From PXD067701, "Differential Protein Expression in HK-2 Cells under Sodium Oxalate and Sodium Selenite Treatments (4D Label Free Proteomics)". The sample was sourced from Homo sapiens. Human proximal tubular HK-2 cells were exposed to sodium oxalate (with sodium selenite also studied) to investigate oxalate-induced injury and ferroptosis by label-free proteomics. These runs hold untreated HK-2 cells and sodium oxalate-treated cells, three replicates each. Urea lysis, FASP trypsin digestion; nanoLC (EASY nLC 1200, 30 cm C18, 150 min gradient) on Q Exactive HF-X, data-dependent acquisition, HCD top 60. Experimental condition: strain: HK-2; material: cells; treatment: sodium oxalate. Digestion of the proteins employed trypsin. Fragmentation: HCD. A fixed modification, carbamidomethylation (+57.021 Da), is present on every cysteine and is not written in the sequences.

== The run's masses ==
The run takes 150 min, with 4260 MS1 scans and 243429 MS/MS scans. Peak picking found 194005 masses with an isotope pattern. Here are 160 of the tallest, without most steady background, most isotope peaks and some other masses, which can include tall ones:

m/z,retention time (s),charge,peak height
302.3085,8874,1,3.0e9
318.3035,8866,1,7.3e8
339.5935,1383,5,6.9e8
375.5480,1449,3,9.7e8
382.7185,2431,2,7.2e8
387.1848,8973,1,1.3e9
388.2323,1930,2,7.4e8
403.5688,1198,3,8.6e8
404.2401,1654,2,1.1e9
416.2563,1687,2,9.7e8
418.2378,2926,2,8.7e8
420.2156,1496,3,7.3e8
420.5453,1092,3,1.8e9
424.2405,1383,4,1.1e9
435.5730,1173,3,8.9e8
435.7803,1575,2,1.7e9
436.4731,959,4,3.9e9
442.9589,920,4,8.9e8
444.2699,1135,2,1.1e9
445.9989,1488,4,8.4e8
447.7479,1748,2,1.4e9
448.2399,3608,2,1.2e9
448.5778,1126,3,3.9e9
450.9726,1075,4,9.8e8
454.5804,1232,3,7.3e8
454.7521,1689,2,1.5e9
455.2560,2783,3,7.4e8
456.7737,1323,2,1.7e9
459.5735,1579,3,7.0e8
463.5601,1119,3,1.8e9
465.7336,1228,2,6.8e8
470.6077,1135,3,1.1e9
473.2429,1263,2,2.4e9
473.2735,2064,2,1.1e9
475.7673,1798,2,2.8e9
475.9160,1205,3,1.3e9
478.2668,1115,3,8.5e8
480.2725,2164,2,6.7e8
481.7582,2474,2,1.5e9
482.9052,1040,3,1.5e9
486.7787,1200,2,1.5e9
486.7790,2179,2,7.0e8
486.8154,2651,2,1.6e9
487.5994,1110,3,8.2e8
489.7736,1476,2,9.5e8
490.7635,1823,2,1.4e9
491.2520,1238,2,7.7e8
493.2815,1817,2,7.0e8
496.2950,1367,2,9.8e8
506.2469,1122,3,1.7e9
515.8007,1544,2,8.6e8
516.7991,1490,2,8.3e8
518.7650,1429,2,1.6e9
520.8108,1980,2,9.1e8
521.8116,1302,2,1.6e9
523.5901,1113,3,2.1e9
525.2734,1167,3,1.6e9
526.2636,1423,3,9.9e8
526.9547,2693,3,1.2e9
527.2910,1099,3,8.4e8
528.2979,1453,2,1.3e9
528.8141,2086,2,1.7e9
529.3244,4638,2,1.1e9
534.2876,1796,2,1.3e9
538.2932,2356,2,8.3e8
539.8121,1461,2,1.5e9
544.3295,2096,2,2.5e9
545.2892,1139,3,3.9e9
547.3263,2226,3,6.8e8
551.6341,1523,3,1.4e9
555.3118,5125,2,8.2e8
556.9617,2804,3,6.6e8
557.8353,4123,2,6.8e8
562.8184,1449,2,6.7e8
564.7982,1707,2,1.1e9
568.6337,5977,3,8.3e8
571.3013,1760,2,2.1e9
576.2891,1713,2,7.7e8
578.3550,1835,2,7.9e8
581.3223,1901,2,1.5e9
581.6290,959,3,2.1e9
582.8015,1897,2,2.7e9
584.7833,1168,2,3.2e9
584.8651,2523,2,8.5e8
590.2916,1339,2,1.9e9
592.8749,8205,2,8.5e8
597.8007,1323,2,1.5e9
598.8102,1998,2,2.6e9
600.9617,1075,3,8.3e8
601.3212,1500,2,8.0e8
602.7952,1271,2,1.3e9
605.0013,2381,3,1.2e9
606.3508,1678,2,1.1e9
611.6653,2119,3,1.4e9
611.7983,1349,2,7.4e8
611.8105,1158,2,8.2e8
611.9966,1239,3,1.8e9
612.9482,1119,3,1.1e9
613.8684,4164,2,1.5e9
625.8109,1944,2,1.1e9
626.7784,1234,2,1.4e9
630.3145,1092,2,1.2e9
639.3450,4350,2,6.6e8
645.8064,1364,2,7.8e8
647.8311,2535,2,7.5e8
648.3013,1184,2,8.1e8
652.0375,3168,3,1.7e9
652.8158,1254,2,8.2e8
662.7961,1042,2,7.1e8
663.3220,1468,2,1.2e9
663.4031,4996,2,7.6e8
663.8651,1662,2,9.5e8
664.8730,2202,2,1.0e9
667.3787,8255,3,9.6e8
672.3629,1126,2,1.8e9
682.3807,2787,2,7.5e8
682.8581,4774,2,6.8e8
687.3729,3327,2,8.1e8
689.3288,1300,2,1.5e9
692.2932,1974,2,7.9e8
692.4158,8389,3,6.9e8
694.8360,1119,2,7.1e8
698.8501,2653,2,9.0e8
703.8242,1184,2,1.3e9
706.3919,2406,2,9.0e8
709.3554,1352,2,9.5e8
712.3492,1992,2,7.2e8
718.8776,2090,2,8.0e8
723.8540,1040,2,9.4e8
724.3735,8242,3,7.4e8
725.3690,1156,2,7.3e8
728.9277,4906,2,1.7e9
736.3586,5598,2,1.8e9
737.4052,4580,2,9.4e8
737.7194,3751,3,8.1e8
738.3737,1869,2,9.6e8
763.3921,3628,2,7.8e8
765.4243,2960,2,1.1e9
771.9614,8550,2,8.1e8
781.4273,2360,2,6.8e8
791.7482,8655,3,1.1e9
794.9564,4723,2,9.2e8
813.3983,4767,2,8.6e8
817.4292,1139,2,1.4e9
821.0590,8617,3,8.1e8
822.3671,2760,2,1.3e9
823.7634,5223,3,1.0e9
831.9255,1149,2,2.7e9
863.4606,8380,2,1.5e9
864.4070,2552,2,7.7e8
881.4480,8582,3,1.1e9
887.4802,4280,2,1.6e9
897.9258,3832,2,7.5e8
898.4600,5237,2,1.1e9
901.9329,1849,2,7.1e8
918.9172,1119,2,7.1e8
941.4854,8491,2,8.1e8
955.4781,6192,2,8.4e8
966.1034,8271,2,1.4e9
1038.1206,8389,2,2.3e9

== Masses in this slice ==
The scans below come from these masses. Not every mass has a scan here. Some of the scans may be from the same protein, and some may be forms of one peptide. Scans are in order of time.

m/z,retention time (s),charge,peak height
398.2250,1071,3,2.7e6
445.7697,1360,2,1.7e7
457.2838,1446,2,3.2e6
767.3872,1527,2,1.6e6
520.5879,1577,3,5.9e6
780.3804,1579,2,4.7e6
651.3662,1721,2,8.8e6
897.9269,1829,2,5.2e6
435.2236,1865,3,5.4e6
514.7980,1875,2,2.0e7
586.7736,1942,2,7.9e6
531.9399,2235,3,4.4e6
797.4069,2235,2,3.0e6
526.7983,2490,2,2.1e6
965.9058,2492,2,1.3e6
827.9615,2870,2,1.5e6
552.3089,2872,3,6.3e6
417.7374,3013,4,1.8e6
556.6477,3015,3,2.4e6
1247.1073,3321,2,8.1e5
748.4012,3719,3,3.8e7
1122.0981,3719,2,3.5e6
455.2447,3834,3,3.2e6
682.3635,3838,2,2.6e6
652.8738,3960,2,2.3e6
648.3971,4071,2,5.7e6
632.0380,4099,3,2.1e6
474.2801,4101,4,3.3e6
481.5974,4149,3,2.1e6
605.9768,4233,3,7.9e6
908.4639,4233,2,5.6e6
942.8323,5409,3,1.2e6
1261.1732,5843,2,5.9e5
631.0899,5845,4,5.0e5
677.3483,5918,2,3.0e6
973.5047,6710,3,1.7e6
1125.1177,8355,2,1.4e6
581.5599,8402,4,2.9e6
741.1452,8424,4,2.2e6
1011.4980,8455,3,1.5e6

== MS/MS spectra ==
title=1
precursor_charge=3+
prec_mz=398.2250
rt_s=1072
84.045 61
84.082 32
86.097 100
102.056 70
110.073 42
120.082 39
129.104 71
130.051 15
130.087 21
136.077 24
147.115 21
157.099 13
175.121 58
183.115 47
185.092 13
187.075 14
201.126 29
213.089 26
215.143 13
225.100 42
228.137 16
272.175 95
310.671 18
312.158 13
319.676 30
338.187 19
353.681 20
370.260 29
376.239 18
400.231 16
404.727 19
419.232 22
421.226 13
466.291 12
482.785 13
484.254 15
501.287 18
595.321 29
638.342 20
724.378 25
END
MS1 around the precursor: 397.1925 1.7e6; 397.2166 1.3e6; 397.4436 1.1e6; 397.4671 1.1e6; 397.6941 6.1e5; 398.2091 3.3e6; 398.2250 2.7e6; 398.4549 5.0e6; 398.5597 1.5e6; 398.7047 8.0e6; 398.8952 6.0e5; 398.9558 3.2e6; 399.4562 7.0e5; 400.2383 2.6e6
Shortlist:
1. EVGVAVHTPQR 0.99
Source protein: Laminin subunit alpha-5 (LAMA5, O15230)
Matched peaks:
ion	m/z
immonium E-H2O	84.045
a1	102.056
immonium H	110.073
y1	175.121
a2	201.126
internal-GVA	228.137
y5-H2O²⁺	310.671
y5²⁺	319.676
internal-VHT	338.187
y3	400.231
y7²⁺	404.727
y4-NH3	484.254
y4	501.287
y5	638.342

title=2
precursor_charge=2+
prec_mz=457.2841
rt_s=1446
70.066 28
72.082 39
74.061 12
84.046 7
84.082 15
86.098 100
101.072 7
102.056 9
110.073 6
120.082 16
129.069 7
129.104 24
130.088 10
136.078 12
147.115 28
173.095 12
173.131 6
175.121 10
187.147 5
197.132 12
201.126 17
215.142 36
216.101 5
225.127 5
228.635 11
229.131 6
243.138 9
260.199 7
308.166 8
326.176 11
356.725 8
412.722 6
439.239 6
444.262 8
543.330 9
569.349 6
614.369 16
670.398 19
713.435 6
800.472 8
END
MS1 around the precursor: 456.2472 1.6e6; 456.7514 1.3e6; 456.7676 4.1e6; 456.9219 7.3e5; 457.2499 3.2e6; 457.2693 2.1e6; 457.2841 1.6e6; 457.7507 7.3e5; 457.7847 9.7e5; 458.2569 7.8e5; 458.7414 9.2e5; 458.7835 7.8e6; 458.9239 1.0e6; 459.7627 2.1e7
Shortlist:
1. ISVAVATPR 0.99
Source protein: Dihydrolipoyllysine-residue succinyltransferase component of 2-oxoglutarate dehydrogenase complex, mitochondrial (DLST, P36957)
Matched peaks:
ion	m/z
immonium P	70.066
immonium V	72.082
immonium T	74.061
immonium L/I	86.098
internal-AT	173.095
a2	173.131
y1	175.121
b2	201.126
y4	444.262
y5	543.330
y6	614.369
y7	713.435
y8	800.472

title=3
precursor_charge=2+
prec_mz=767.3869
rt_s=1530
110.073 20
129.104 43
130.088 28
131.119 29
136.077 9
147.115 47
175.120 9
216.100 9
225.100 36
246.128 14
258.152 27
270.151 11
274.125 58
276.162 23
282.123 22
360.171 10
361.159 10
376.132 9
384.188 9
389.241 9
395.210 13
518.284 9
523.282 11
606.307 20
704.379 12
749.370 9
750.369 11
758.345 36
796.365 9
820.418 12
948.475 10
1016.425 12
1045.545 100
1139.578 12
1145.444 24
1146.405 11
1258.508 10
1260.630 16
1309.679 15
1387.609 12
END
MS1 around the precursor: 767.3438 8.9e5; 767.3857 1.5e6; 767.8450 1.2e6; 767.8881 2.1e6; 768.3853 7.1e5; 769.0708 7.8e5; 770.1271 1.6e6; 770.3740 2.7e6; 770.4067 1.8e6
Shortlist:
1. LCSQPGATIGCEIK 0.99
Source protein: PHD finger protein 6 (PHF6, Q8IWS0)
Matched peaks:
ion	m/z
y1-H2O	129.104
y1-NH3	130.088
y1	147.115
a2	246.128
b2	274.125
b3	361.159
internal-CSQ	376.132
y3	389.241
y7	820.418
y9	948.475
y10	1045.545
y12	1260.630
b13	1387.609

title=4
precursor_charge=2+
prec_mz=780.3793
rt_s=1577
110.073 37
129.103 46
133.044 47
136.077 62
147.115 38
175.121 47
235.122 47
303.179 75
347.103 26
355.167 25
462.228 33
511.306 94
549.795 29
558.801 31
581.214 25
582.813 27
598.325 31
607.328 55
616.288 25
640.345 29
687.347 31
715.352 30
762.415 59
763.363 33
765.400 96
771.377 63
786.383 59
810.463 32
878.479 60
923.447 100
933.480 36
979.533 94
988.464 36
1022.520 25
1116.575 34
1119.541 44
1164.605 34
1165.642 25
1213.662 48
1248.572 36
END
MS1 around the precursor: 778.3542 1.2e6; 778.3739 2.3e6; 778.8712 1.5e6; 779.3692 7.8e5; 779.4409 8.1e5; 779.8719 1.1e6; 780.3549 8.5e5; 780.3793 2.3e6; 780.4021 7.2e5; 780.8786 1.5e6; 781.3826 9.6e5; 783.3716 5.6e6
Shortlist:
1. ADCPHTIGVEFGTR 0.99
Source protein: Ras-related protein Rab-14 (RAB14, P61106)
Matched peaks:
ion	m/z
immonium H	110.073
immonium C(cam)	133.044
y1	175.121
b3	347.103
y10-H2O²⁺	549.795
y10²⁺	558.801
b5	581.214
y11-H2O²⁺	598.325
y11²⁺	607.328
y12²⁺	687.347
y7	765.400
precursor-H2O²⁺	771.377
y8	878.479
y9	979.533
y10	1116.575
y11	1213.662

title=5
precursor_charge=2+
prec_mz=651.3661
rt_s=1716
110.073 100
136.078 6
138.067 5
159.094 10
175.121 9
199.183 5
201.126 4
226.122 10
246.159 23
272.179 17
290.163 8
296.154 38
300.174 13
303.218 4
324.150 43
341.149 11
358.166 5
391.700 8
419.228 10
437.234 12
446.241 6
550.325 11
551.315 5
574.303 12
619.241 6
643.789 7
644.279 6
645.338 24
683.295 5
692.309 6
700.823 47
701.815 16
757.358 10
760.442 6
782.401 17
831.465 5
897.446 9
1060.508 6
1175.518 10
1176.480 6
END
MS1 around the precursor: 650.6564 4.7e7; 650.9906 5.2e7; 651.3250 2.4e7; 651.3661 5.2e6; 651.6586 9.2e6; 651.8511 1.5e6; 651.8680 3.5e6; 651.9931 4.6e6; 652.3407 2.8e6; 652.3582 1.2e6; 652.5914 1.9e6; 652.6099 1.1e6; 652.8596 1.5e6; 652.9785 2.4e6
Shortlist:
1. EVELAAALSDKR 0.65
Source protein: Lamin-B2 (LMNB2, Q03252), if the peptide is right
Matched peaks:
ion	m/z
y1	175.121
a2	201.126
y2	303.218
b3	358.166
y7	760.442

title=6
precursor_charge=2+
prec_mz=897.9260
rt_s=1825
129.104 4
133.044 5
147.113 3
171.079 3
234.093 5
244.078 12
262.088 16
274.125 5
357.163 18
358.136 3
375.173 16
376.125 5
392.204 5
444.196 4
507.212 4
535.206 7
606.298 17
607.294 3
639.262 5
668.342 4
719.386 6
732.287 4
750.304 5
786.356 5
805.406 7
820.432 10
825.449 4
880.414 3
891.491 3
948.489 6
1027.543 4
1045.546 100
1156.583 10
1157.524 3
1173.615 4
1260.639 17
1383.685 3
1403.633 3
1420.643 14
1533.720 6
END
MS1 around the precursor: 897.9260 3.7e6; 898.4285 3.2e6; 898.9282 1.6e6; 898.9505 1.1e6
Compared with scan 3, this peptide measures about 261.08 Da heavier. Recurring here: scan 3's y1, y7, y9, y10 and y12. Moved by the same mass: that scan's b2 to 535.206 (b4 here).
Shortlist:
1. CTLCSQPGATIGCEIK 0.99
Source protein: PHD finger protein 6 (PHF6, Q8IWS0)
Matched peaks:
ion	m/z
y1-H2O	129.104
a1	133.044
y1	147.113
a2	234.093
b2-H2O	244.078
b2	262.088
internal-LC	274.125
b3-H2O	357.163
b3	375.173
a4	507.212
b4	535.206
y5	606.298
y6	719.386
b6-H2O	732.287
b6	750.304
y7	820.432
y9	948.489
y10-H2O	1027.543
y10	1045.546
y11-NH3	1156.583
y11	1173.615
y12	1260.639
y13-NH3	1403.633

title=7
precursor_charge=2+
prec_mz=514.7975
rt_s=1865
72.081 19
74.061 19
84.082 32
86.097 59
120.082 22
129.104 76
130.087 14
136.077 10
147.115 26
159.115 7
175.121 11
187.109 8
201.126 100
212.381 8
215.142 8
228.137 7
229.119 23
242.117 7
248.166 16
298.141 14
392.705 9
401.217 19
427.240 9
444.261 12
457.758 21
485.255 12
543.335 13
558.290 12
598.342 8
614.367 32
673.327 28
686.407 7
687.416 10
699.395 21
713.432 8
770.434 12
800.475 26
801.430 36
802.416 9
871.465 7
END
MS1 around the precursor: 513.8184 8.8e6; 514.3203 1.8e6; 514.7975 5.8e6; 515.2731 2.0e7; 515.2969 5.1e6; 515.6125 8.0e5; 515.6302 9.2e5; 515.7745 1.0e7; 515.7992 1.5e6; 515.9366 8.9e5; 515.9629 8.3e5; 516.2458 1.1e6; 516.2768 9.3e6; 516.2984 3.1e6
Relative to scan 2, this peptide measures about 115.03 Da heavier. Recurring here: that scan's y1, y4, y5, y6, y7 and y8.
Shortlist:
1. DISVAVATPR 0.99
Source protein: Dihydrolipoyllysine-residue succinyltransferase component of 2-oxoglutarate dehydrogenase complex, mitochondrial (DLST, P36957)
Matched peaks:
ion	m/z
immonium V	72.081
immonium T	74.061
immonium L/I	86.097
y1	175.121
a2	201.126
b2	229.119
b3-H2O	298.141
y4-NH3	427.240
y4	444.261
y5	543.335
y6	614.367
y7	713.432
y8	800.475

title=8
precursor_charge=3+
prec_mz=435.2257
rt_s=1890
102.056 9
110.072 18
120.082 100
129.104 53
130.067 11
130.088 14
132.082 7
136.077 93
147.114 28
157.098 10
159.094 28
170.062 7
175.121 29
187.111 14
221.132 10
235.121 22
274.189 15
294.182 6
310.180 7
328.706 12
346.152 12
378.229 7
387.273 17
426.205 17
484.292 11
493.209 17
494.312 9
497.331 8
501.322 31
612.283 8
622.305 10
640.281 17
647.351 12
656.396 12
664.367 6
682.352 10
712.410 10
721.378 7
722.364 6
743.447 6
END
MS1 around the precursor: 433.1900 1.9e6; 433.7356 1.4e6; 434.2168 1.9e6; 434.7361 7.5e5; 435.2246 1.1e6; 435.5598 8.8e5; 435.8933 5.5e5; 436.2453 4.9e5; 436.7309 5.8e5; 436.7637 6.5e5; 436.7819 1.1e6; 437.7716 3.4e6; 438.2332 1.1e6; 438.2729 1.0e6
Shortlist:
1. HPEEFYNLVR 0.99
Source protein: Squalene synthase (FDFT1, P37268)
Matched peaks:
ion	m/z
immonium E	102.056
immonium H	110.072
immonium F	120.082
immonium Y	136.077
y1	175.121
b2	235.121
y2	274.189
b3-H2O	346.152
y3	387.273
y4-NH3	484.292
b4	493.209
y4	501.322
a5	612.283
b5	640.281
y5-NH3	647.351
y5	664.367

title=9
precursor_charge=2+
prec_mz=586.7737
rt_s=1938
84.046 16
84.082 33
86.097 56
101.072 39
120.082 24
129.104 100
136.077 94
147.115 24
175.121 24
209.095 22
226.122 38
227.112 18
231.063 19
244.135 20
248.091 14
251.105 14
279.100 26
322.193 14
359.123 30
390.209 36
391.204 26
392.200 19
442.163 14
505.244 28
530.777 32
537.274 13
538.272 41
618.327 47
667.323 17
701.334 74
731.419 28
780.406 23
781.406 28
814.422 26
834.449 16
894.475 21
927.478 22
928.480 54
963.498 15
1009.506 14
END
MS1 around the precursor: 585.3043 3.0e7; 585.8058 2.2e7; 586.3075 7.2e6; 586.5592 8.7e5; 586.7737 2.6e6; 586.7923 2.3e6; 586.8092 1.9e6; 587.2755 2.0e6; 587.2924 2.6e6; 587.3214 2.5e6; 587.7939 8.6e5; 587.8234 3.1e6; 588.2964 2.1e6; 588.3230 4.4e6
Shortlist:
1. DDQIYSEFR 0.99
Source protein: Protein PBDC1 (PBDC1, Q9BVG4)
Matched peaks:
ion	m/z
immonium E-H2O	84.046
immonium L/I	86.097
immonium Q	101.072
immonium F	120.082
immonium Y	136.077
y1	175.121
b2	231.063
y2	322.193
b3	359.123
y4	538.272
y5	701.334
y6	814.422

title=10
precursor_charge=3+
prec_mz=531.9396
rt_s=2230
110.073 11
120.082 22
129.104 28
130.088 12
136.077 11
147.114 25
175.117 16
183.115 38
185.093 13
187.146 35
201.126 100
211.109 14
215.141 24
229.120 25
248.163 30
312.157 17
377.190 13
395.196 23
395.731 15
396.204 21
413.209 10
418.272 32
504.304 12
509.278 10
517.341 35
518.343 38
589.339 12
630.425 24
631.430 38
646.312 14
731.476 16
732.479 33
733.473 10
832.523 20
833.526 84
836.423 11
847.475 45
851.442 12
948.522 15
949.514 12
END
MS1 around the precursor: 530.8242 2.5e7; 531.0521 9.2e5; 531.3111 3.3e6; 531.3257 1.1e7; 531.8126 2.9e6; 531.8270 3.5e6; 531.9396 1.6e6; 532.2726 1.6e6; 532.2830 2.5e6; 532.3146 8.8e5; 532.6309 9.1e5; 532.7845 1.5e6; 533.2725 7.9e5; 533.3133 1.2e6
Shortlist:
1. HPYTFPGGSGTVFAR 0.35
2. VGM(ox)DGTNQSVVIETK 0.10
Another sequence also explains some of the peaks.
Source protein: Polypeptide N-acetylgalactosaminyltransferase 2 (GALNT2, Q10471), if the peptide is right
Matched peaks for the leading candidate:
ion	m/z
immonium H	110.073
immonium F	120.082
immonium Y	136.077
y1	175.117
y9	851.442

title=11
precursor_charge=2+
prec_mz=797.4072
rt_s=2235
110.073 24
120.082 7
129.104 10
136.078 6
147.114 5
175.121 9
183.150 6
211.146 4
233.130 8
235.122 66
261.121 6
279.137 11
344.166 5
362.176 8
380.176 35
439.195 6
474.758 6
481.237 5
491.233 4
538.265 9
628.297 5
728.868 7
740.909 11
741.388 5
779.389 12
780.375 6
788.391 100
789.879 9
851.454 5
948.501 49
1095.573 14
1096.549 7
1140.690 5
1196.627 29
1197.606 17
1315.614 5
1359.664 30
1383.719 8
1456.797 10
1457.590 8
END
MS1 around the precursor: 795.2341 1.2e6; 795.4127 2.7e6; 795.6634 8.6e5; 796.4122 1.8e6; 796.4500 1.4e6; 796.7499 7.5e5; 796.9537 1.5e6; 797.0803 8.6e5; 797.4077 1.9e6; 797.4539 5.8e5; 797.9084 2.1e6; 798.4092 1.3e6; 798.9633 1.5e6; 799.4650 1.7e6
Shortlist:
1. HPYTFPGGSGTVFAR 0.99
Source protein: Polypeptide N-acetylgalactosaminyltransferase 2 (GALNT2, Q10471)
Matched peaks:
ion	m/z
immonium H	110.073
immonium F	120.082
immonium Y	136.078
y1	175.121
b2	235.122
internal-PYT-H2O	344.166
internal-PYT	362.176
b3-H2O	380.176
y10²⁺	474.758
b5-H2O	628.297
y14²⁺	728.868
precursor-H2O²⁺	788.391
y9	851.454
y10	948.501
y11	1095.573
y12	1196.627
y13	1359.664

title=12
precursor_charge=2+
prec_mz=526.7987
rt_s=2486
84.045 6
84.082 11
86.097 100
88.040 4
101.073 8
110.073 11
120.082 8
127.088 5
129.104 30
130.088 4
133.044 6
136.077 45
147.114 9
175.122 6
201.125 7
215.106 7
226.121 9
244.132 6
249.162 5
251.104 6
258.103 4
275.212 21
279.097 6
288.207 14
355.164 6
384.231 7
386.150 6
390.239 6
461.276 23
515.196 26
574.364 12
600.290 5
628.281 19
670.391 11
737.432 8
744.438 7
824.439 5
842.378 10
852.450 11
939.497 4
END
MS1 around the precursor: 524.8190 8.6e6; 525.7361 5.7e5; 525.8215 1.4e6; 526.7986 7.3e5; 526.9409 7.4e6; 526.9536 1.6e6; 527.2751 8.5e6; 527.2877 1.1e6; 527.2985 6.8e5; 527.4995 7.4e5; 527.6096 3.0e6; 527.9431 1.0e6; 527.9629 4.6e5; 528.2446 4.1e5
Shortlist:
1. LSDYKSALR 0.99
Source protein: PH-interacting protein (PHIP, Q8WWQ0)
Matched peaks:
ion	m/z
immonium K-NH3	84.082
immonium L/I	86.097
immonium D	88.040
immonium Y	136.077
y1	175.122
b2	201.125
internal-DY-CO	251.104
internal-DY	279.097
y2	288.207
y5	574.364
y6	737.432
y7	852.450
y8	939.497

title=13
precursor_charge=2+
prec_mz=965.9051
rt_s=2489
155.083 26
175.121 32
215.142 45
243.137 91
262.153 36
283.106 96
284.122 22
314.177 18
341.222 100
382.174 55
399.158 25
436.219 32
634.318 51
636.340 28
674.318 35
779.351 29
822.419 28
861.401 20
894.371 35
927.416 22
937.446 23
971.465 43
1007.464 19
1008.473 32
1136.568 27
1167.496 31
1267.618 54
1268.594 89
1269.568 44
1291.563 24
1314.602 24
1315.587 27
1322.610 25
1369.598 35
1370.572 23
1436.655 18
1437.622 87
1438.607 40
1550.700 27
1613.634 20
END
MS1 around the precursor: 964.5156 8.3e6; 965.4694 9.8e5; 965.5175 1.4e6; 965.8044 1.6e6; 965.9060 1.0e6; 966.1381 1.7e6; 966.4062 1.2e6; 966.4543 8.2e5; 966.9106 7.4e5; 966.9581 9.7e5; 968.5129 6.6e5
Shortlist:
1. GPYDETTCIDWTDDSR 0.90
Source protein: Periodic tryptophan protein 2 homolog (PWP2, Q15269)
Matched peaks:
ion	m/z
b2	155.083
y1	175.121
y2	262.153
y6	779.351
y7	894.371
y8	1007.464
y9	1167.496
y11	1369.598
y13	1613.634

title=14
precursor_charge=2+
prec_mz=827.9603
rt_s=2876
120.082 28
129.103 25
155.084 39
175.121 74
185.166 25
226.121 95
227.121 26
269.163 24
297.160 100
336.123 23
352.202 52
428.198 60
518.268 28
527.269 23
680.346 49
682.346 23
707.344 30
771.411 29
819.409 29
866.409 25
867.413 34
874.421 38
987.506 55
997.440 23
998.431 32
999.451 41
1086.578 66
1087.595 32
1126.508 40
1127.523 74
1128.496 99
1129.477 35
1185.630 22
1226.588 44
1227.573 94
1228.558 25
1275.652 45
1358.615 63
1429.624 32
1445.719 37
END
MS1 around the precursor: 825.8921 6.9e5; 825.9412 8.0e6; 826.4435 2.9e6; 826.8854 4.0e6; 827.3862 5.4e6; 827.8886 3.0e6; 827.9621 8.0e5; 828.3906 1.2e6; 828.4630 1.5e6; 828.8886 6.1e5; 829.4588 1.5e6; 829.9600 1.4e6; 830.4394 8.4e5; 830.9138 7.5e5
Shortlist:
1. LPATSVVITFHNEAR 0.90
Source protein: Polypeptide N-acetylgalactosaminyltransferase 2 (GALNT2, Q10471)
Matched peaks:
ion	m/z
immonium F	120.082
y1	175.121
y14²⁺	771.411
y7	874.421
y8	987.506
y9	1086.578
y10	1185.630

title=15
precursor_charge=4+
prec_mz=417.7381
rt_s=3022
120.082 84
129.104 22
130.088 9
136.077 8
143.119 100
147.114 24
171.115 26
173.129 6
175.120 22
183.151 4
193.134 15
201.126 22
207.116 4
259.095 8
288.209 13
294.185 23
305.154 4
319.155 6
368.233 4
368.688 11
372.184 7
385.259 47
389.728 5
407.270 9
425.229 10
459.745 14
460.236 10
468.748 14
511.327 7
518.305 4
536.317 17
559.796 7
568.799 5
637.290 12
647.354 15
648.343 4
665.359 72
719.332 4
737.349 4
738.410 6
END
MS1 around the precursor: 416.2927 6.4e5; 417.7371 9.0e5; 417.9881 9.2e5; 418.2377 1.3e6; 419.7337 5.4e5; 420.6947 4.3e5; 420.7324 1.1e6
Shortlist:
1. KPCNHVLSLSFPIR 0.99
Source protein: Glutamate dehydrogenase 1, mitochondrial (GLUD1, P00367) (or a close relative)
Matched peaks:
ion	m/z
immonium F	120.082
y1	175.120
y3²⁺	193.134
y2	288.209
b5²⁺	319.155
y3-NH3	368.233
b6²⁺	368.688
y3	385.259
b7²⁺	425.229
b8-H2O²⁺	459.745
b8-NH3²⁺	460.236
b8²⁺	468.748
b10-H2O²⁺	559.796
b10²⁺	568.799
b5	637.290
b6-NH3	719.332
b13-H2O²⁺	738.410

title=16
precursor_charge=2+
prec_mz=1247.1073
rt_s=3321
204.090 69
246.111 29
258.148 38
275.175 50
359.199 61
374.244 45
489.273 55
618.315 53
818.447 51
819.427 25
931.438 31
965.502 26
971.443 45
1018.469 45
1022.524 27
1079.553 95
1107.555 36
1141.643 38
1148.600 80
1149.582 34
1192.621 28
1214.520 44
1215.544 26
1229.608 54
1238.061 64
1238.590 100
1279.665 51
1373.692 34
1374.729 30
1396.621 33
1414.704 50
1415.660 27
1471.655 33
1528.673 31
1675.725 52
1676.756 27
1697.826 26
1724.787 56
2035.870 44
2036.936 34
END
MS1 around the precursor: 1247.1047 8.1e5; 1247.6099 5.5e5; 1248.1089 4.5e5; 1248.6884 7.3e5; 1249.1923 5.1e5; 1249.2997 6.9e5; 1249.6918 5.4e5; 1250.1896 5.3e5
Shortlist:
1. SSALVSSHSDNESLGGFSIEDVQK 0.99
Source protein: PHD finger protein 6 (PHF6, Q8IWS0)
Matched peaks:
ion	m/z
b3	246.111
y2-NH3	258.148
y2	275.175
b4	359.199
y3	374.244
y4	489.273
y5	618.315
y7	818.447
y17²⁺	931.438
y8	965.502
b10	971.443
y19²⁺	1018.469
y9	1022.524
y10	1079.553
y11	1192.621
b12	1214.520
precursor-H2O²⁺	1238.061
precursor-NH3²⁺	1238.590
y12	1279.665
b14-H2O	1396.621
b15	1471.655
b16	1528.673
b17	1675.725
y16	1724.787

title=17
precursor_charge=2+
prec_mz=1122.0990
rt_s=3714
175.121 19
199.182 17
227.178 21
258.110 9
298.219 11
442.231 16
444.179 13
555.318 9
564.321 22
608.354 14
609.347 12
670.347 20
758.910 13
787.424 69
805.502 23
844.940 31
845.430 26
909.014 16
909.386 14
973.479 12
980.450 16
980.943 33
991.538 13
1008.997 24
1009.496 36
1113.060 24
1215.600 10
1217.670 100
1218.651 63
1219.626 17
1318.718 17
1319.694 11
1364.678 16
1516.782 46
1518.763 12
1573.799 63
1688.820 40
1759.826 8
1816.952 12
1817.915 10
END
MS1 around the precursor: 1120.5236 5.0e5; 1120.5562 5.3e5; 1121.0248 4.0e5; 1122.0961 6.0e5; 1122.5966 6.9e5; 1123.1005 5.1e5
Shortlist:
1. IIAEGAN(deam)GPTTPEADKIFLER 0.99
Source protein: Glutamate dehydrogenase 1, mitochondrial (GLUD1, P00367) (or a close relative)
Matched peaks:
ion	m/z
y1	175.121
a2	199.182
b2	227.178
internal-AEG	258.110
b3	298.219
b6	555.318
y4	564.321
y10²⁺	609.347
b7	670.347
y13²⁺	758.910
y14²⁺	787.424
y6	805.502
y15²⁺	844.940
y18²⁺	973.479
y19²⁺	1008.997
b11-NH3	1009.496
precursor-H2O²⁺	1113.060
y10	1217.670
y11	1318.718
y13	1516.782
y14	1573.799
y15	1688.820
y17	1816.952

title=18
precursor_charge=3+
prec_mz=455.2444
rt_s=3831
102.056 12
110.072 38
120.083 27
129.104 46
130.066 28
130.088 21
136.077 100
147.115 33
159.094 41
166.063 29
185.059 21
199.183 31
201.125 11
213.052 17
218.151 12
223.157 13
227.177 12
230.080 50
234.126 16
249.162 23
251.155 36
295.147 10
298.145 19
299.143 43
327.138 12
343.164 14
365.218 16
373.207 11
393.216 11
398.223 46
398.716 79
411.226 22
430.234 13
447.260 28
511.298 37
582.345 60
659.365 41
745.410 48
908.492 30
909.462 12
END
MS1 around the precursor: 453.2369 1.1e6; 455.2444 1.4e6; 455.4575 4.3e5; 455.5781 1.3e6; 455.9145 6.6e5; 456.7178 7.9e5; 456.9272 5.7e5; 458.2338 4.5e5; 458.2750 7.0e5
Shortlist:
1. DNLIYYALGGHK 0.99
Source protein: Periodic tryptophan protein 2 homolog (PWP2, Q15269)
Matched peaks:
ion	m/z
immonium H	110.072
y1-H2O	129.104
y1-NH3	130.088
immonium Y	136.077
y1	147.115
b2-NH3	213.052
b2	230.080
b3	343.164
y7²⁺	373.207
y4	398.223
y5	511.298
y6	582.345
y7	745.410

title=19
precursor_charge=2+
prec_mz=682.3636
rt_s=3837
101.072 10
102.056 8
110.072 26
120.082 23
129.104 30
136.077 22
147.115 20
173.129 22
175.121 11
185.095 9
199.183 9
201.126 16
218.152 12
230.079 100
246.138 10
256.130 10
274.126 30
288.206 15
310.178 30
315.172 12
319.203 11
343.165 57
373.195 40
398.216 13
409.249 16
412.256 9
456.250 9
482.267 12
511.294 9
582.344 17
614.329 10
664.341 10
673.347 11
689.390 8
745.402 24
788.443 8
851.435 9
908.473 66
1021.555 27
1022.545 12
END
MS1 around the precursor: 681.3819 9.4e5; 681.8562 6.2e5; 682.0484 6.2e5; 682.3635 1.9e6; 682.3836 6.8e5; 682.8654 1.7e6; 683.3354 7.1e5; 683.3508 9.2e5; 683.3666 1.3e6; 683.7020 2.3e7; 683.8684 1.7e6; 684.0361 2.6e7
Same neutral mass as scan 18, in a different charge state and at about the same time. The peaks in common include scan 18's b2, b3, y1, y4, y6 and y7.
Shortlist:
1. DNLIYYALGGHK 0.99
Source protein: Periodic tryptophan protein 2 homolog (PWP2, Q15269)
Matched peaks:
ion	m/z
immonium H	110.072
y1-H2O	129.104
immonium Y	136.077
y1	147.115
b2	230.079
a3	315.172
b3	343.165
y4	398.216
b4	456.250
y6	582.344
precursor-H2O²⁺	673.347
y7	745.402
y8	908.473
y9	1021.555

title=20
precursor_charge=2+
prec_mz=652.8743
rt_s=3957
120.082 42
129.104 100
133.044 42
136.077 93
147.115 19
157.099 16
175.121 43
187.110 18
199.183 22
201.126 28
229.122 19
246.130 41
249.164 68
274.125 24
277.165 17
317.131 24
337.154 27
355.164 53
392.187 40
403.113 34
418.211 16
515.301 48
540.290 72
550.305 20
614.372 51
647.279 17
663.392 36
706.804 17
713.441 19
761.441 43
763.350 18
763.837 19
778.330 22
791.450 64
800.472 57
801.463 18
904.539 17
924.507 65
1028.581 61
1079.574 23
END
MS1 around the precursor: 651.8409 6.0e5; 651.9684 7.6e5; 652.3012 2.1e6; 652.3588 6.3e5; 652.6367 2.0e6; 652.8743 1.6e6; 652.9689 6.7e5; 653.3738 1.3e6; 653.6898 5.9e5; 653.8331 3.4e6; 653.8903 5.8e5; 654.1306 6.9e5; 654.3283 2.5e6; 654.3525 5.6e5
Against scan 7, the neutral mass is about 276.15 Da heavier. Shared peaks include scan 7's y1, y6, y7 and y8.
Shortlist:
1. YIDISVAVATPR 0.98
Source protein: Dihydrolipoyllysine-residue succinyltransferase component of 2-oxoglutarate dehydrogenase complex, mitochondrial (DLST, P36957)
Matched peaks:
ion	m/z
immonium Y	136.077
y1	175.121
a2	249.164
b3	392.187
y6	614.372
y7	713.441
y8	800.472
y10	1028.581

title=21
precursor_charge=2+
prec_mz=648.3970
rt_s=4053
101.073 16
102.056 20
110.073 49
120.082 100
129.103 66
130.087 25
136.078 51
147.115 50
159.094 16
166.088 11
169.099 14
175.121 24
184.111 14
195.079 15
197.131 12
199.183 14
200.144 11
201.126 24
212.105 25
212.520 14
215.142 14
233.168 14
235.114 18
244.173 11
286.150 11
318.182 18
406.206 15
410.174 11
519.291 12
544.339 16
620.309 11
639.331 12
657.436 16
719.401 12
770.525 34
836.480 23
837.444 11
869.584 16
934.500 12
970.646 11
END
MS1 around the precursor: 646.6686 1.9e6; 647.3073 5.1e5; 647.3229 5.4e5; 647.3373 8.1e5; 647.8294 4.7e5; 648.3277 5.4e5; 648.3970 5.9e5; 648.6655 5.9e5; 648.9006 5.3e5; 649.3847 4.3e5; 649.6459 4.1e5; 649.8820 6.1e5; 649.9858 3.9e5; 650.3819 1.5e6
Shortlist:
1. NPNTVIILIGNK 0.99
Source protein: Ras-related protein Rab-14 (RAB14, P61106)
Matched peaks:
ion	m/z
y1-H2O	129.103
y1-NH3	130.087
y1	147.115
a2	184.111
b2-NH3	195.079
b2	212.105
y3	318.182
b4-NH3	410.174
y5	544.339
y6	657.436
y7	770.525
y8	869.584
y9	970.646

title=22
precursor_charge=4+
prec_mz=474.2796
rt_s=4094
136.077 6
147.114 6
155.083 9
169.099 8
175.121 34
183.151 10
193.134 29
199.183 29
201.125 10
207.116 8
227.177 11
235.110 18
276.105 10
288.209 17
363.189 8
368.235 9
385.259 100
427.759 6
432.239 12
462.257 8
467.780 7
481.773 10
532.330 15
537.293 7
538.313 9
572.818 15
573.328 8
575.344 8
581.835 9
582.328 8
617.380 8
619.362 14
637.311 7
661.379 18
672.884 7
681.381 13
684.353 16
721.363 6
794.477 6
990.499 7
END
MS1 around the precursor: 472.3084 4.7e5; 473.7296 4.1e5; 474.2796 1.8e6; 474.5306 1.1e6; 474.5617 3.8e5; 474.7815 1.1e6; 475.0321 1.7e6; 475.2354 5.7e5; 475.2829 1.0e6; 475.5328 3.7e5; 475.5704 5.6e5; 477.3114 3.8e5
Relative to scan 15, this peptide measures about 226.17 Da heavier. Recurring here: scan 15's y1, y2, y3 and y3²⁺. Shifted by that mass, divided by the ion's charge: scan 15's b5²⁺ to 432.239 (b7²⁺ here), b6²⁺ to 481.773 (b8²⁺ here), b7²⁺ to 538.313 (b9²⁺ here), b8²⁺ to 581.835 (b10²⁺ here).
Shortlist:
1. IIKPCNHVLSLSFPIR 0.99
Source protein: Glutamate dehydrogenase 1, mitochondrial (GLUD1, P00367) (or a close relative)
Matched peaks:
ion	m/z
y1	175.121
y3²⁺	193.134
a2	199.183
internal-LS	201.125
internal-SF-CO	207.116
b2	227.177
internal-SF	235.110
y2	288.209
y3-NH3	368.235
y3	385.259
b7²⁺	432.239
b8²⁺	481.773
y4	532.330
b9²⁺	538.313
b10-H2O²⁺	572.818
b10²⁺	581.835
y5	619.362
b12-H2O²⁺	672.884

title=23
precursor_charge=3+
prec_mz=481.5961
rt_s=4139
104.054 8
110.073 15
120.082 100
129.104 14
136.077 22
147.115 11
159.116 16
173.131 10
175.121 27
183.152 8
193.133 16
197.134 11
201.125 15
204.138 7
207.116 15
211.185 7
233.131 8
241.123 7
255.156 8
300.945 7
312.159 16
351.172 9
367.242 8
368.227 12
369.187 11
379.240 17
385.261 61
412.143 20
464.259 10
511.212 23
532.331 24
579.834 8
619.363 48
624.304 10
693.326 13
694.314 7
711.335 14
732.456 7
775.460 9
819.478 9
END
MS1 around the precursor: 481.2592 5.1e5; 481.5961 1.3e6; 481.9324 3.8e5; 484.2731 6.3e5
Relative to scan 15, the neutral mass is about 225.16 Da lighter. Shared peaks include that scan's y1, y3 and y3²⁺. Moved by the same mass: that scan's b5 to 412.143 (b3 here).
Shortlist:
1. CNHVLSLSFPIR 0.99
Source protein: Glutamate dehydrogenase 1, mitochondrial (GLUD1, P00367) (or a close relative)
Matched peaks:
ion	m/z
immonium H	110.073
immonium F	120.082
internal-LS-CO	173.131
y1	175.121
y3²⁺	193.133
internal-LS	201.125
y3-NH3	368.227
y3	385.261
b3	412.143
b4	511.212
y4	532.331
y5	619.363
b5	624.304
b6-H2O	693.326
b6-NH3	694.314
b6	711.335
y6	732.456
y7	819.478

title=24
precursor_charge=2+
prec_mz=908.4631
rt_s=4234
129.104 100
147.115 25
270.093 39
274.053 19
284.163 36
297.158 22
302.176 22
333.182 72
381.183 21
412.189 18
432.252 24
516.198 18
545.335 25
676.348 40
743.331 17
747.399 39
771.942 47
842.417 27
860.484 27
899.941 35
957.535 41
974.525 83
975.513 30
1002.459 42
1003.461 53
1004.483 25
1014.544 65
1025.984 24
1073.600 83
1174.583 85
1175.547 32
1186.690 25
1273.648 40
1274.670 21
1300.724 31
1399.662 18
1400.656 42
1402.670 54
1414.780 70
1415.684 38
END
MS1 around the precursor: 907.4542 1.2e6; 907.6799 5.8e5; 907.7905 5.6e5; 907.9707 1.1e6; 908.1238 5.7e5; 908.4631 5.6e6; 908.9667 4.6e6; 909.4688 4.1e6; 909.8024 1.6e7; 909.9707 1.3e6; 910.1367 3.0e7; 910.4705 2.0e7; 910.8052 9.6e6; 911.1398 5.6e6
Shortlist:
1. GGLSVEVCGPALSQQWK 0.90
Source protein: Polypeptide N-acetylgalactosaminyltransferase 2 (GALNT2, Q10471)
Matched peaks:
ion	m/z
y1-H2O	129.104
y1	147.115
b4-H2O	297.158
y5	676.348
y7	860.484
precursor-NH3²⁺	899.941
y8	957.535
y9	1014.544
y10	1174.583
y11	1273.648
y12	1402.670

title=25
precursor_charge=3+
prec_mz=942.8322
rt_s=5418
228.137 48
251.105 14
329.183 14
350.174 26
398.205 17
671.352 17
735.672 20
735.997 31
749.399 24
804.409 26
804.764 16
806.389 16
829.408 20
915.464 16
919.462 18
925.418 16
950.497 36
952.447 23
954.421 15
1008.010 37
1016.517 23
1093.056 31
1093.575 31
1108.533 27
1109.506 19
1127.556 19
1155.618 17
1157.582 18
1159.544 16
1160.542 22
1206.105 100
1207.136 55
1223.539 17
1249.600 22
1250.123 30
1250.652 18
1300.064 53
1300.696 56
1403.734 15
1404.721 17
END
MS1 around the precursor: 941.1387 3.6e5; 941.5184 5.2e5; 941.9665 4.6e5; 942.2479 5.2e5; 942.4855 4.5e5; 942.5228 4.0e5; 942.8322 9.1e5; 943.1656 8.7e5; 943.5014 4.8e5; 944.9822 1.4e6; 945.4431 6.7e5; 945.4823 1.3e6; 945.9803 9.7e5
Shortlist:
1. VQTSPEGLDAAFIGVPLDTGTSNRPGAR 0.90
Source protein: Guanidino acid hydrolase, mitochondrial (AGMAT, Q9BSE5)
Matched peaks:
ion	m/z
b2	228.137
b3	329.183
b4-H2O	398.205
y13²⁺	671.352
y15²⁺	749.399
y9	915.464
y19²⁺	950.497
y20²⁺	1008.010
y10	1016.517
y22²⁺	1093.056
y23²⁺	1157.582
y24²⁺	1206.105
y25²⁺	1249.600

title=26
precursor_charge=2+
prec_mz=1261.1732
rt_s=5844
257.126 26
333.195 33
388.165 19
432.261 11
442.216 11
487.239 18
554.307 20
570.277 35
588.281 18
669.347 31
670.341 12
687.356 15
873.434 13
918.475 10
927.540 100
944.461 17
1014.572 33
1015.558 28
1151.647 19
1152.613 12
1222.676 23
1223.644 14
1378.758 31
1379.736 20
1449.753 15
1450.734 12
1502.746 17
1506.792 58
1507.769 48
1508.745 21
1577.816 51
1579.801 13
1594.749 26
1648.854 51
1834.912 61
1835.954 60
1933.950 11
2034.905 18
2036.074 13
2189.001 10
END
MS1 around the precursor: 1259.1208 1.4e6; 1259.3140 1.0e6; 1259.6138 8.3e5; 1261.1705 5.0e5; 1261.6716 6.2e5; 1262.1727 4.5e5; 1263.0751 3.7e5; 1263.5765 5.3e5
Shortlist:
1. AGQMVTVWAAGAGVAHSPPSTLVWK 0.99
Source protein: Lamin-B2 (LMNB2, Q03252)
Matched peaks:
ion	m/z
b3	257.126
y2	333.195
b4	388.165
y3	432.261
b5	487.239
b6-H2O	570.277
b6	588.281
b7-H2O	669.347
b7	687.356
b8	873.434
y8	927.540
b9	944.461
y9	1014.572
y10	1151.647
y11	1222.676
y13	1378.758
y15	1506.792
b16	1507.769
y16	1577.816
b17	1594.749
y17	1648.854

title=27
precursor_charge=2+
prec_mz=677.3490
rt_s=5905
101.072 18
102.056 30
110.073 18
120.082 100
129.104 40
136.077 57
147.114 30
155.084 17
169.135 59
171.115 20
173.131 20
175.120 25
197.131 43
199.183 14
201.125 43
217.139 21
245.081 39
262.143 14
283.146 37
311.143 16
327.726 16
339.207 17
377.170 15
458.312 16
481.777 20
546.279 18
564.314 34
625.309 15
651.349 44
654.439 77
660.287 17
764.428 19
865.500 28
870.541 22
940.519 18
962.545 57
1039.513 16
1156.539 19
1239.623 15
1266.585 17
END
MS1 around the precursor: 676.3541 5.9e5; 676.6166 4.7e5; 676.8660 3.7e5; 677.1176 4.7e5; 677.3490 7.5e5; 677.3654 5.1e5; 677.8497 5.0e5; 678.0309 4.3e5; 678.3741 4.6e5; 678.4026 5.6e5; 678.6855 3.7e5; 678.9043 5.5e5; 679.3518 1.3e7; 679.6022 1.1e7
Shortlist:
1. EDFPTISLEFR 0.99
Source protein: Squalene synthase (FDFT1, P37268)
Matched peaks:
ion	m/z
a1	102.056
immonium F	120.082
y1	175.120
b2	245.081
y8²⁺	481.777
y4	564.314
y5	651.349
y6	764.428
y7	865.500
y8	962.545

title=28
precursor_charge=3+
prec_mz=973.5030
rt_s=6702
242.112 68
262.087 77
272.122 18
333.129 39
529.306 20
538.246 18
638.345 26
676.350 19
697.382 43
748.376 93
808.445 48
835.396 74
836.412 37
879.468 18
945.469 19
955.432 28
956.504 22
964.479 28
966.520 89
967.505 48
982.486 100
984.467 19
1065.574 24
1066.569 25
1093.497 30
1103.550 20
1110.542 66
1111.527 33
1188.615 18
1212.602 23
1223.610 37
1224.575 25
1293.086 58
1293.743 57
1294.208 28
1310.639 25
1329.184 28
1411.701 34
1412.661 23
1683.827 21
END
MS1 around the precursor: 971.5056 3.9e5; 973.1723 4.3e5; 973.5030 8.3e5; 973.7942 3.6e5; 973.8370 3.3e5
Shortlist:
1. TCAPLAVLQ(deam)GHSASITSLQFSPLCSGSK 0.60
2. TCAPLAVLQGHSASITSLQFSPLCSGSK picked at isotope +1 0.20
Deamidation and a 13C precursor both add about 1 Da.
Source protein: PH-interacting protein (PHIP, Q8WWQ0), if the peptide is right
Matched peaks for the leading candidate:
ion	m/z
b2	262.087
b3	333.129
y7	748.376
b8-H2O	808.445
y8	835.396
y18-NH3²⁺	945.469
y9-H2O	964.479
precursor-H2O³⁺	967.505
y9	982.486
y10-NH3	1093.497
y21²⁺	1103.550
y10	1110.542
y23²⁺	1188.615
y11	1223.610
y12	1310.639
y26²⁺	1329.184
y13	1411.701

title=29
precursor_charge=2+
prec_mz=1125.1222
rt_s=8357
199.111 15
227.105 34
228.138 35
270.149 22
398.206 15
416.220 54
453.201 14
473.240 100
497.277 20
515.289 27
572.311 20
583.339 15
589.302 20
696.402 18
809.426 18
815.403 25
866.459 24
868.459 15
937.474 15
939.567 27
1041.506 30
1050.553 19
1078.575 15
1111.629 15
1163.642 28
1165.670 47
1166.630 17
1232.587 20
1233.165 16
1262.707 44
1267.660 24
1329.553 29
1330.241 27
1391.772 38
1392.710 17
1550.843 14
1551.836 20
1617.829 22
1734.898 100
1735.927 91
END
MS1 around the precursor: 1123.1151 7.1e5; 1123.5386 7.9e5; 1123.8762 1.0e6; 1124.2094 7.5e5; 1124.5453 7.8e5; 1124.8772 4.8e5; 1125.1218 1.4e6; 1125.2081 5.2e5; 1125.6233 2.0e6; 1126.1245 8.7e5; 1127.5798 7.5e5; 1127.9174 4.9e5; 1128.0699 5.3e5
Shortlist:
1. TSVQVPSPAN(deam)GVIEALLVPDGGK 0.80
Source protein: Dihydrolipoyllysine-residue succinyltransferase component of 2-oxoglutarate dehydrogenase complex, mitochondrial (DLST, P36957), if the peptide is right
Matched peaks:
ion	m/z
b3-H2O	270.149
b4-H2O	398.206
b4	416.220
y5	473.240
b5-H2O	497.277
b5	515.289
y6	572.311
y11	1111.629
y16	1550.843
y16 M+1	1551.836
y18	1734.898

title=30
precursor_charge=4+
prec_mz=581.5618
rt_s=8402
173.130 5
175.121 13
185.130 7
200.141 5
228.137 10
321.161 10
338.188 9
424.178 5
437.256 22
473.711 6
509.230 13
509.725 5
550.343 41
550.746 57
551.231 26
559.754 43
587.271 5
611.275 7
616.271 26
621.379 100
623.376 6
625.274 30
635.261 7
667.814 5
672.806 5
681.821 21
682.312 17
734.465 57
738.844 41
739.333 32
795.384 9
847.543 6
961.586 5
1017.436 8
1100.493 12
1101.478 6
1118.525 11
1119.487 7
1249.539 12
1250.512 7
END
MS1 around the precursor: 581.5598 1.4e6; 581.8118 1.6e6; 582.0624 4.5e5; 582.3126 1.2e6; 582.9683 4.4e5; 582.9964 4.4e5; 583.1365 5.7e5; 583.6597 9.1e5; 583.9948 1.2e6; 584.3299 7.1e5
Shortlist:
1. TSGHDHPDVATMLNILALVYR 0.99
Source protein: Kinesin light chain 1 (KLC1, Q07866) (or a close relative)
Matched peaks:
ion	m/z
y1	175.121
internal-LA	185.130
internal-LN-CO	200.141
internal-LN	228.137
y2-NH3	321.161
y2	338.188
b8²⁺	424.178
y3	437.256
b9²⁺	473.711
b10²⁺	509.230
y4	550.343
b11-H2O²⁺	550.746
b11²⁺	559.754
b12-H2O²⁺	616.271
y5	621.379
b12²⁺	625.274
b6	635.261
b13-H2O²⁺	672.806
b13²⁺	681.821
y6	734.465
b14²⁺	738.844
b15²⁺	795.384
y7	847.543
y8	961.586
b10	1017.436
b11-H2O	1100.493
b12	1249.539

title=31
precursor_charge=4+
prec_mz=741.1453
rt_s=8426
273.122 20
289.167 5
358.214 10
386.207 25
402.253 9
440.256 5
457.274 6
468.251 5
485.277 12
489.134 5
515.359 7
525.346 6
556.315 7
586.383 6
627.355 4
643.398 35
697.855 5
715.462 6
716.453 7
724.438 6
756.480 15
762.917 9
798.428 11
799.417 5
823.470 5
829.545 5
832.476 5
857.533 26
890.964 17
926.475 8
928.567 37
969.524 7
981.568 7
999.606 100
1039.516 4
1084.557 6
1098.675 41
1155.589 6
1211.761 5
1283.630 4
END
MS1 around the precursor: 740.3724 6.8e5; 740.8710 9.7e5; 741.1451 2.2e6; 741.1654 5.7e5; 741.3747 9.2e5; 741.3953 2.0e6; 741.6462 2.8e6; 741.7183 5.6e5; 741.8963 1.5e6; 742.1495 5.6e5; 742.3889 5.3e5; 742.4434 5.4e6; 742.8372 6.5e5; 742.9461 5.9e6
Shortlist:
1. ILQAVQAAEDAAGQALQQADHTWATVVR 0.90
Source protein: Laminin subunit alpha-5 (LAMA5, O15230)
Matched peaks:
ion	m/z
y4-NH3	457.274
b5	525.346
y12-NH3²⁺	697.855
b7	724.438
y14²⁺	798.428
y7	832.476
y16²⁺	890.964
y17²⁺	926.475
y8	969.524
y9	1084.557
y10	1155.589
y11	1283.630

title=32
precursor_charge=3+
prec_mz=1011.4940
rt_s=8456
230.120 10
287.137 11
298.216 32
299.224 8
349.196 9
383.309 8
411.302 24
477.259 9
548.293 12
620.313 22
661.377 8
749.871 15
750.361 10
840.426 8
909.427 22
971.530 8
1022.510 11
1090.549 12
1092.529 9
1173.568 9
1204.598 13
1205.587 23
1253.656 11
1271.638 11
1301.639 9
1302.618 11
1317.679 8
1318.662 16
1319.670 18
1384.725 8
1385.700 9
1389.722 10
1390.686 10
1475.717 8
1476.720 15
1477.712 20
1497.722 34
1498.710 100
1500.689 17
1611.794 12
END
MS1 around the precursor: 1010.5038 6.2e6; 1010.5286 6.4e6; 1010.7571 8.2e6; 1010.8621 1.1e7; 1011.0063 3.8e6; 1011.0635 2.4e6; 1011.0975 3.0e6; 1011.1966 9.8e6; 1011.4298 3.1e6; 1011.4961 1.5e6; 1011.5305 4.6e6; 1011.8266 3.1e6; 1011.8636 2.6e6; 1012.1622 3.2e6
Shortlist:
1. GVFHGIEN(deam)FINEASYMSILGMTPGFGDK 0.20
2. GVFHGIENFIN(deam)EASYMSILGMTPGFGDK 0.15
3. GVFHGIENFINEASYMSILGMTPGFGDK picked at isotope +1 0.15
Source protein: Glutamate dehydrogenase 1, mitochondrial (GLUD1, P00367), if the peptide is right
Matched peaks for the leading candidate:
ion	m/z
y6	620.313
y14-H2O²⁺	749.871
y14-NH3²⁺	750.361
y9	909.427
y10	1022.510
y12-H2O	1204.598
y12-NH3	1205.587
b14-H2O	1498.710

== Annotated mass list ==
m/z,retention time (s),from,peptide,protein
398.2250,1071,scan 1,EVGVAVHTPQR,LAMA5
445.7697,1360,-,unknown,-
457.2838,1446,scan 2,ISVAVATPR,DLST
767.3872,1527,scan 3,LCSQPGATIGCEIK,PHF6
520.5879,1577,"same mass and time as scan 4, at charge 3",ADCPHTIGVEFGTR,RAB14
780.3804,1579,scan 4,ADCPHTIGVEFGTR,RAB14
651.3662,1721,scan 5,EVELAAALSDKR (uncertain),"LMNB2, if the peptide is right"
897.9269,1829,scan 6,CTLCSQPGATIGCEIK,PHF6
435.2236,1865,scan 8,HPEEFYNLVR,FDFT1
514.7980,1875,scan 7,DISVAVATPR,DLST
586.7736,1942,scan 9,DDQIYSEFR,PBDC1
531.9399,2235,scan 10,HPYTFPGGSGTVFAR (only a guess),"GALNT2, if the peptide is right"
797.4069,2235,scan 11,HPYTFPGGSGTVFAR,GALNT2
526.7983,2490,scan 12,LSDYKSALR,PHIP
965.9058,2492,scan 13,GPYDETTCIDWTDDSR,PWP2
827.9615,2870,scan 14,LPATSVVITFHNEAR,GALNT2
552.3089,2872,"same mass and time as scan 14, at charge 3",LPATSVVITFHNEAR,GALNT2
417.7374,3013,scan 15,KPCNHVLSLSFPIR,GLUD1 (or a close relative)
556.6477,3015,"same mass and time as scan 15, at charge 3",KPCNHVLSLSFPIR,GLUD1 (or a close relative)
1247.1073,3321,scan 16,SSALVSSHSDNESLGGFSIEDVQK,PHF6
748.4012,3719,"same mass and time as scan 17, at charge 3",IIAEGAN(deam)GPTTPEADKIFLER,GLUD1 (or a close relative)
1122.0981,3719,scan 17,IIAEGAN(deam)GPTTPEADKIFLER,GLUD1 (or a close relative)
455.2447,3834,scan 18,DNLIYYALGGHK,PWP2
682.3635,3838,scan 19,DNLIYYALGGHK,PWP2
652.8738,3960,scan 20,YIDISVAVATPR,DLST
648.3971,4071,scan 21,NPNTVIILIGNK,RAB14
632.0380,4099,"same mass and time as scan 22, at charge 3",IIKPCNHVLSLSFPIR,GLUD1 (or a close relative)
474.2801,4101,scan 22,IIKPCNHVLSLSFPIR,GLUD1 (or a close relative)
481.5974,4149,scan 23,CNHVLSLSFPIR,GLUD1 (or a close relative)
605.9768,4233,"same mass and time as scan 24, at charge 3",GGLSVEVCGPALSQQWK,GALNT2
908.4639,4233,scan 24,GGLSVEVCGPALSQQWK,GALNT2
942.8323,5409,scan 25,VQTSPEGLDAAFIGVPLDTGTSNRPGAR,AGMAT
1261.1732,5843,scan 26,AGQMVTVWAAGAGVAHSPPSTLVWK,LMNB2
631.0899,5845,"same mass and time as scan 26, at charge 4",AGQMVTVWAAGAGVAHSPPSTLVWK,LMNB2
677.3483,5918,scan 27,EDFPTISLEFR,FDFT1
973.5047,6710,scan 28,TCAPLAVLQ(deam)GHSASITSLQFSPLCSGSK (uncertain),"PHIP, if the peptide is right"
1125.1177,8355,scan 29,TSVQVPSPAN(deam)GVIEALLVPDGGK (uncertain),"DLST, if the peptide is right"
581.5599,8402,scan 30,TSGHDHPDVATMLNILALVYR,KLC1 (or a close relative)
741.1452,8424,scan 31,ILQAVQAAEDAAGQALQQADHTWATVVR,LAMA5
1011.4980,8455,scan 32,GVFHGIEN(deam)FINEASYMSILGMTPGFGDK (only a guess),"GLUD1, if the peptide is right"

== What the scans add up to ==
- Scans 1 and 31: 2 peptides of Laminin subunit alpha-5 (LAMA5, O15230). These scans cover residues 1123-1133 and 2528-2555 of its 3695 residues.
- Scans 2, 7 and 20: 3 peptides of Dihydrolipoyllysine-residue succinyltransferase component of 2-oxoglutarate dehydrogenase complex, mitochondrial (DLST, P36957). These scans cover residues 314-325 of its 453 residues. Scan 29 may belong here too.
- Scans 3, 6 and 16: 3 peptides of PHD finger protein 6 (PHF6, Q8IWS0). These scans cover residues 49-72 and 280-295 of its 365 residues.
- Scans 4 and 21: 2 peptides of Ras-related protein Rab-14 (RAB14, P61106). These scans cover residues 38-51 and 114-125 of its 215 residues.
- Scans 8 and 27: 2 peptides of Squalene synthase (FDFT1, P37268). These scans cover residues 9-18 and 123-133 of its 417 residues.
- Scans 11, 14 and 24: 3 peptides of Polypeptide N-acetylgalactosaminyltransferase 2 (GALNT2, Q10471). These scans cover residues 135-149, 365-379 and 548-564 of its 571 residues. Scan 10 may belong here too.
- Scans 13, 18 and 19: 2 peptides of Periodic tryptophan protein 2 homolog (PWP2, Q15269). These scans cover residues 142-157 and 177-188 of its 919 residues.
- Scans 15, 17, 22 and 23: 4 peptides of Glutamate dehydrogenase 1, mitochondrial (GLUD1, P00367). These scans cover residues 108-123 and 400-420 of its 558 residues. Each could also come from a close relative. Scan 32 may belong here too.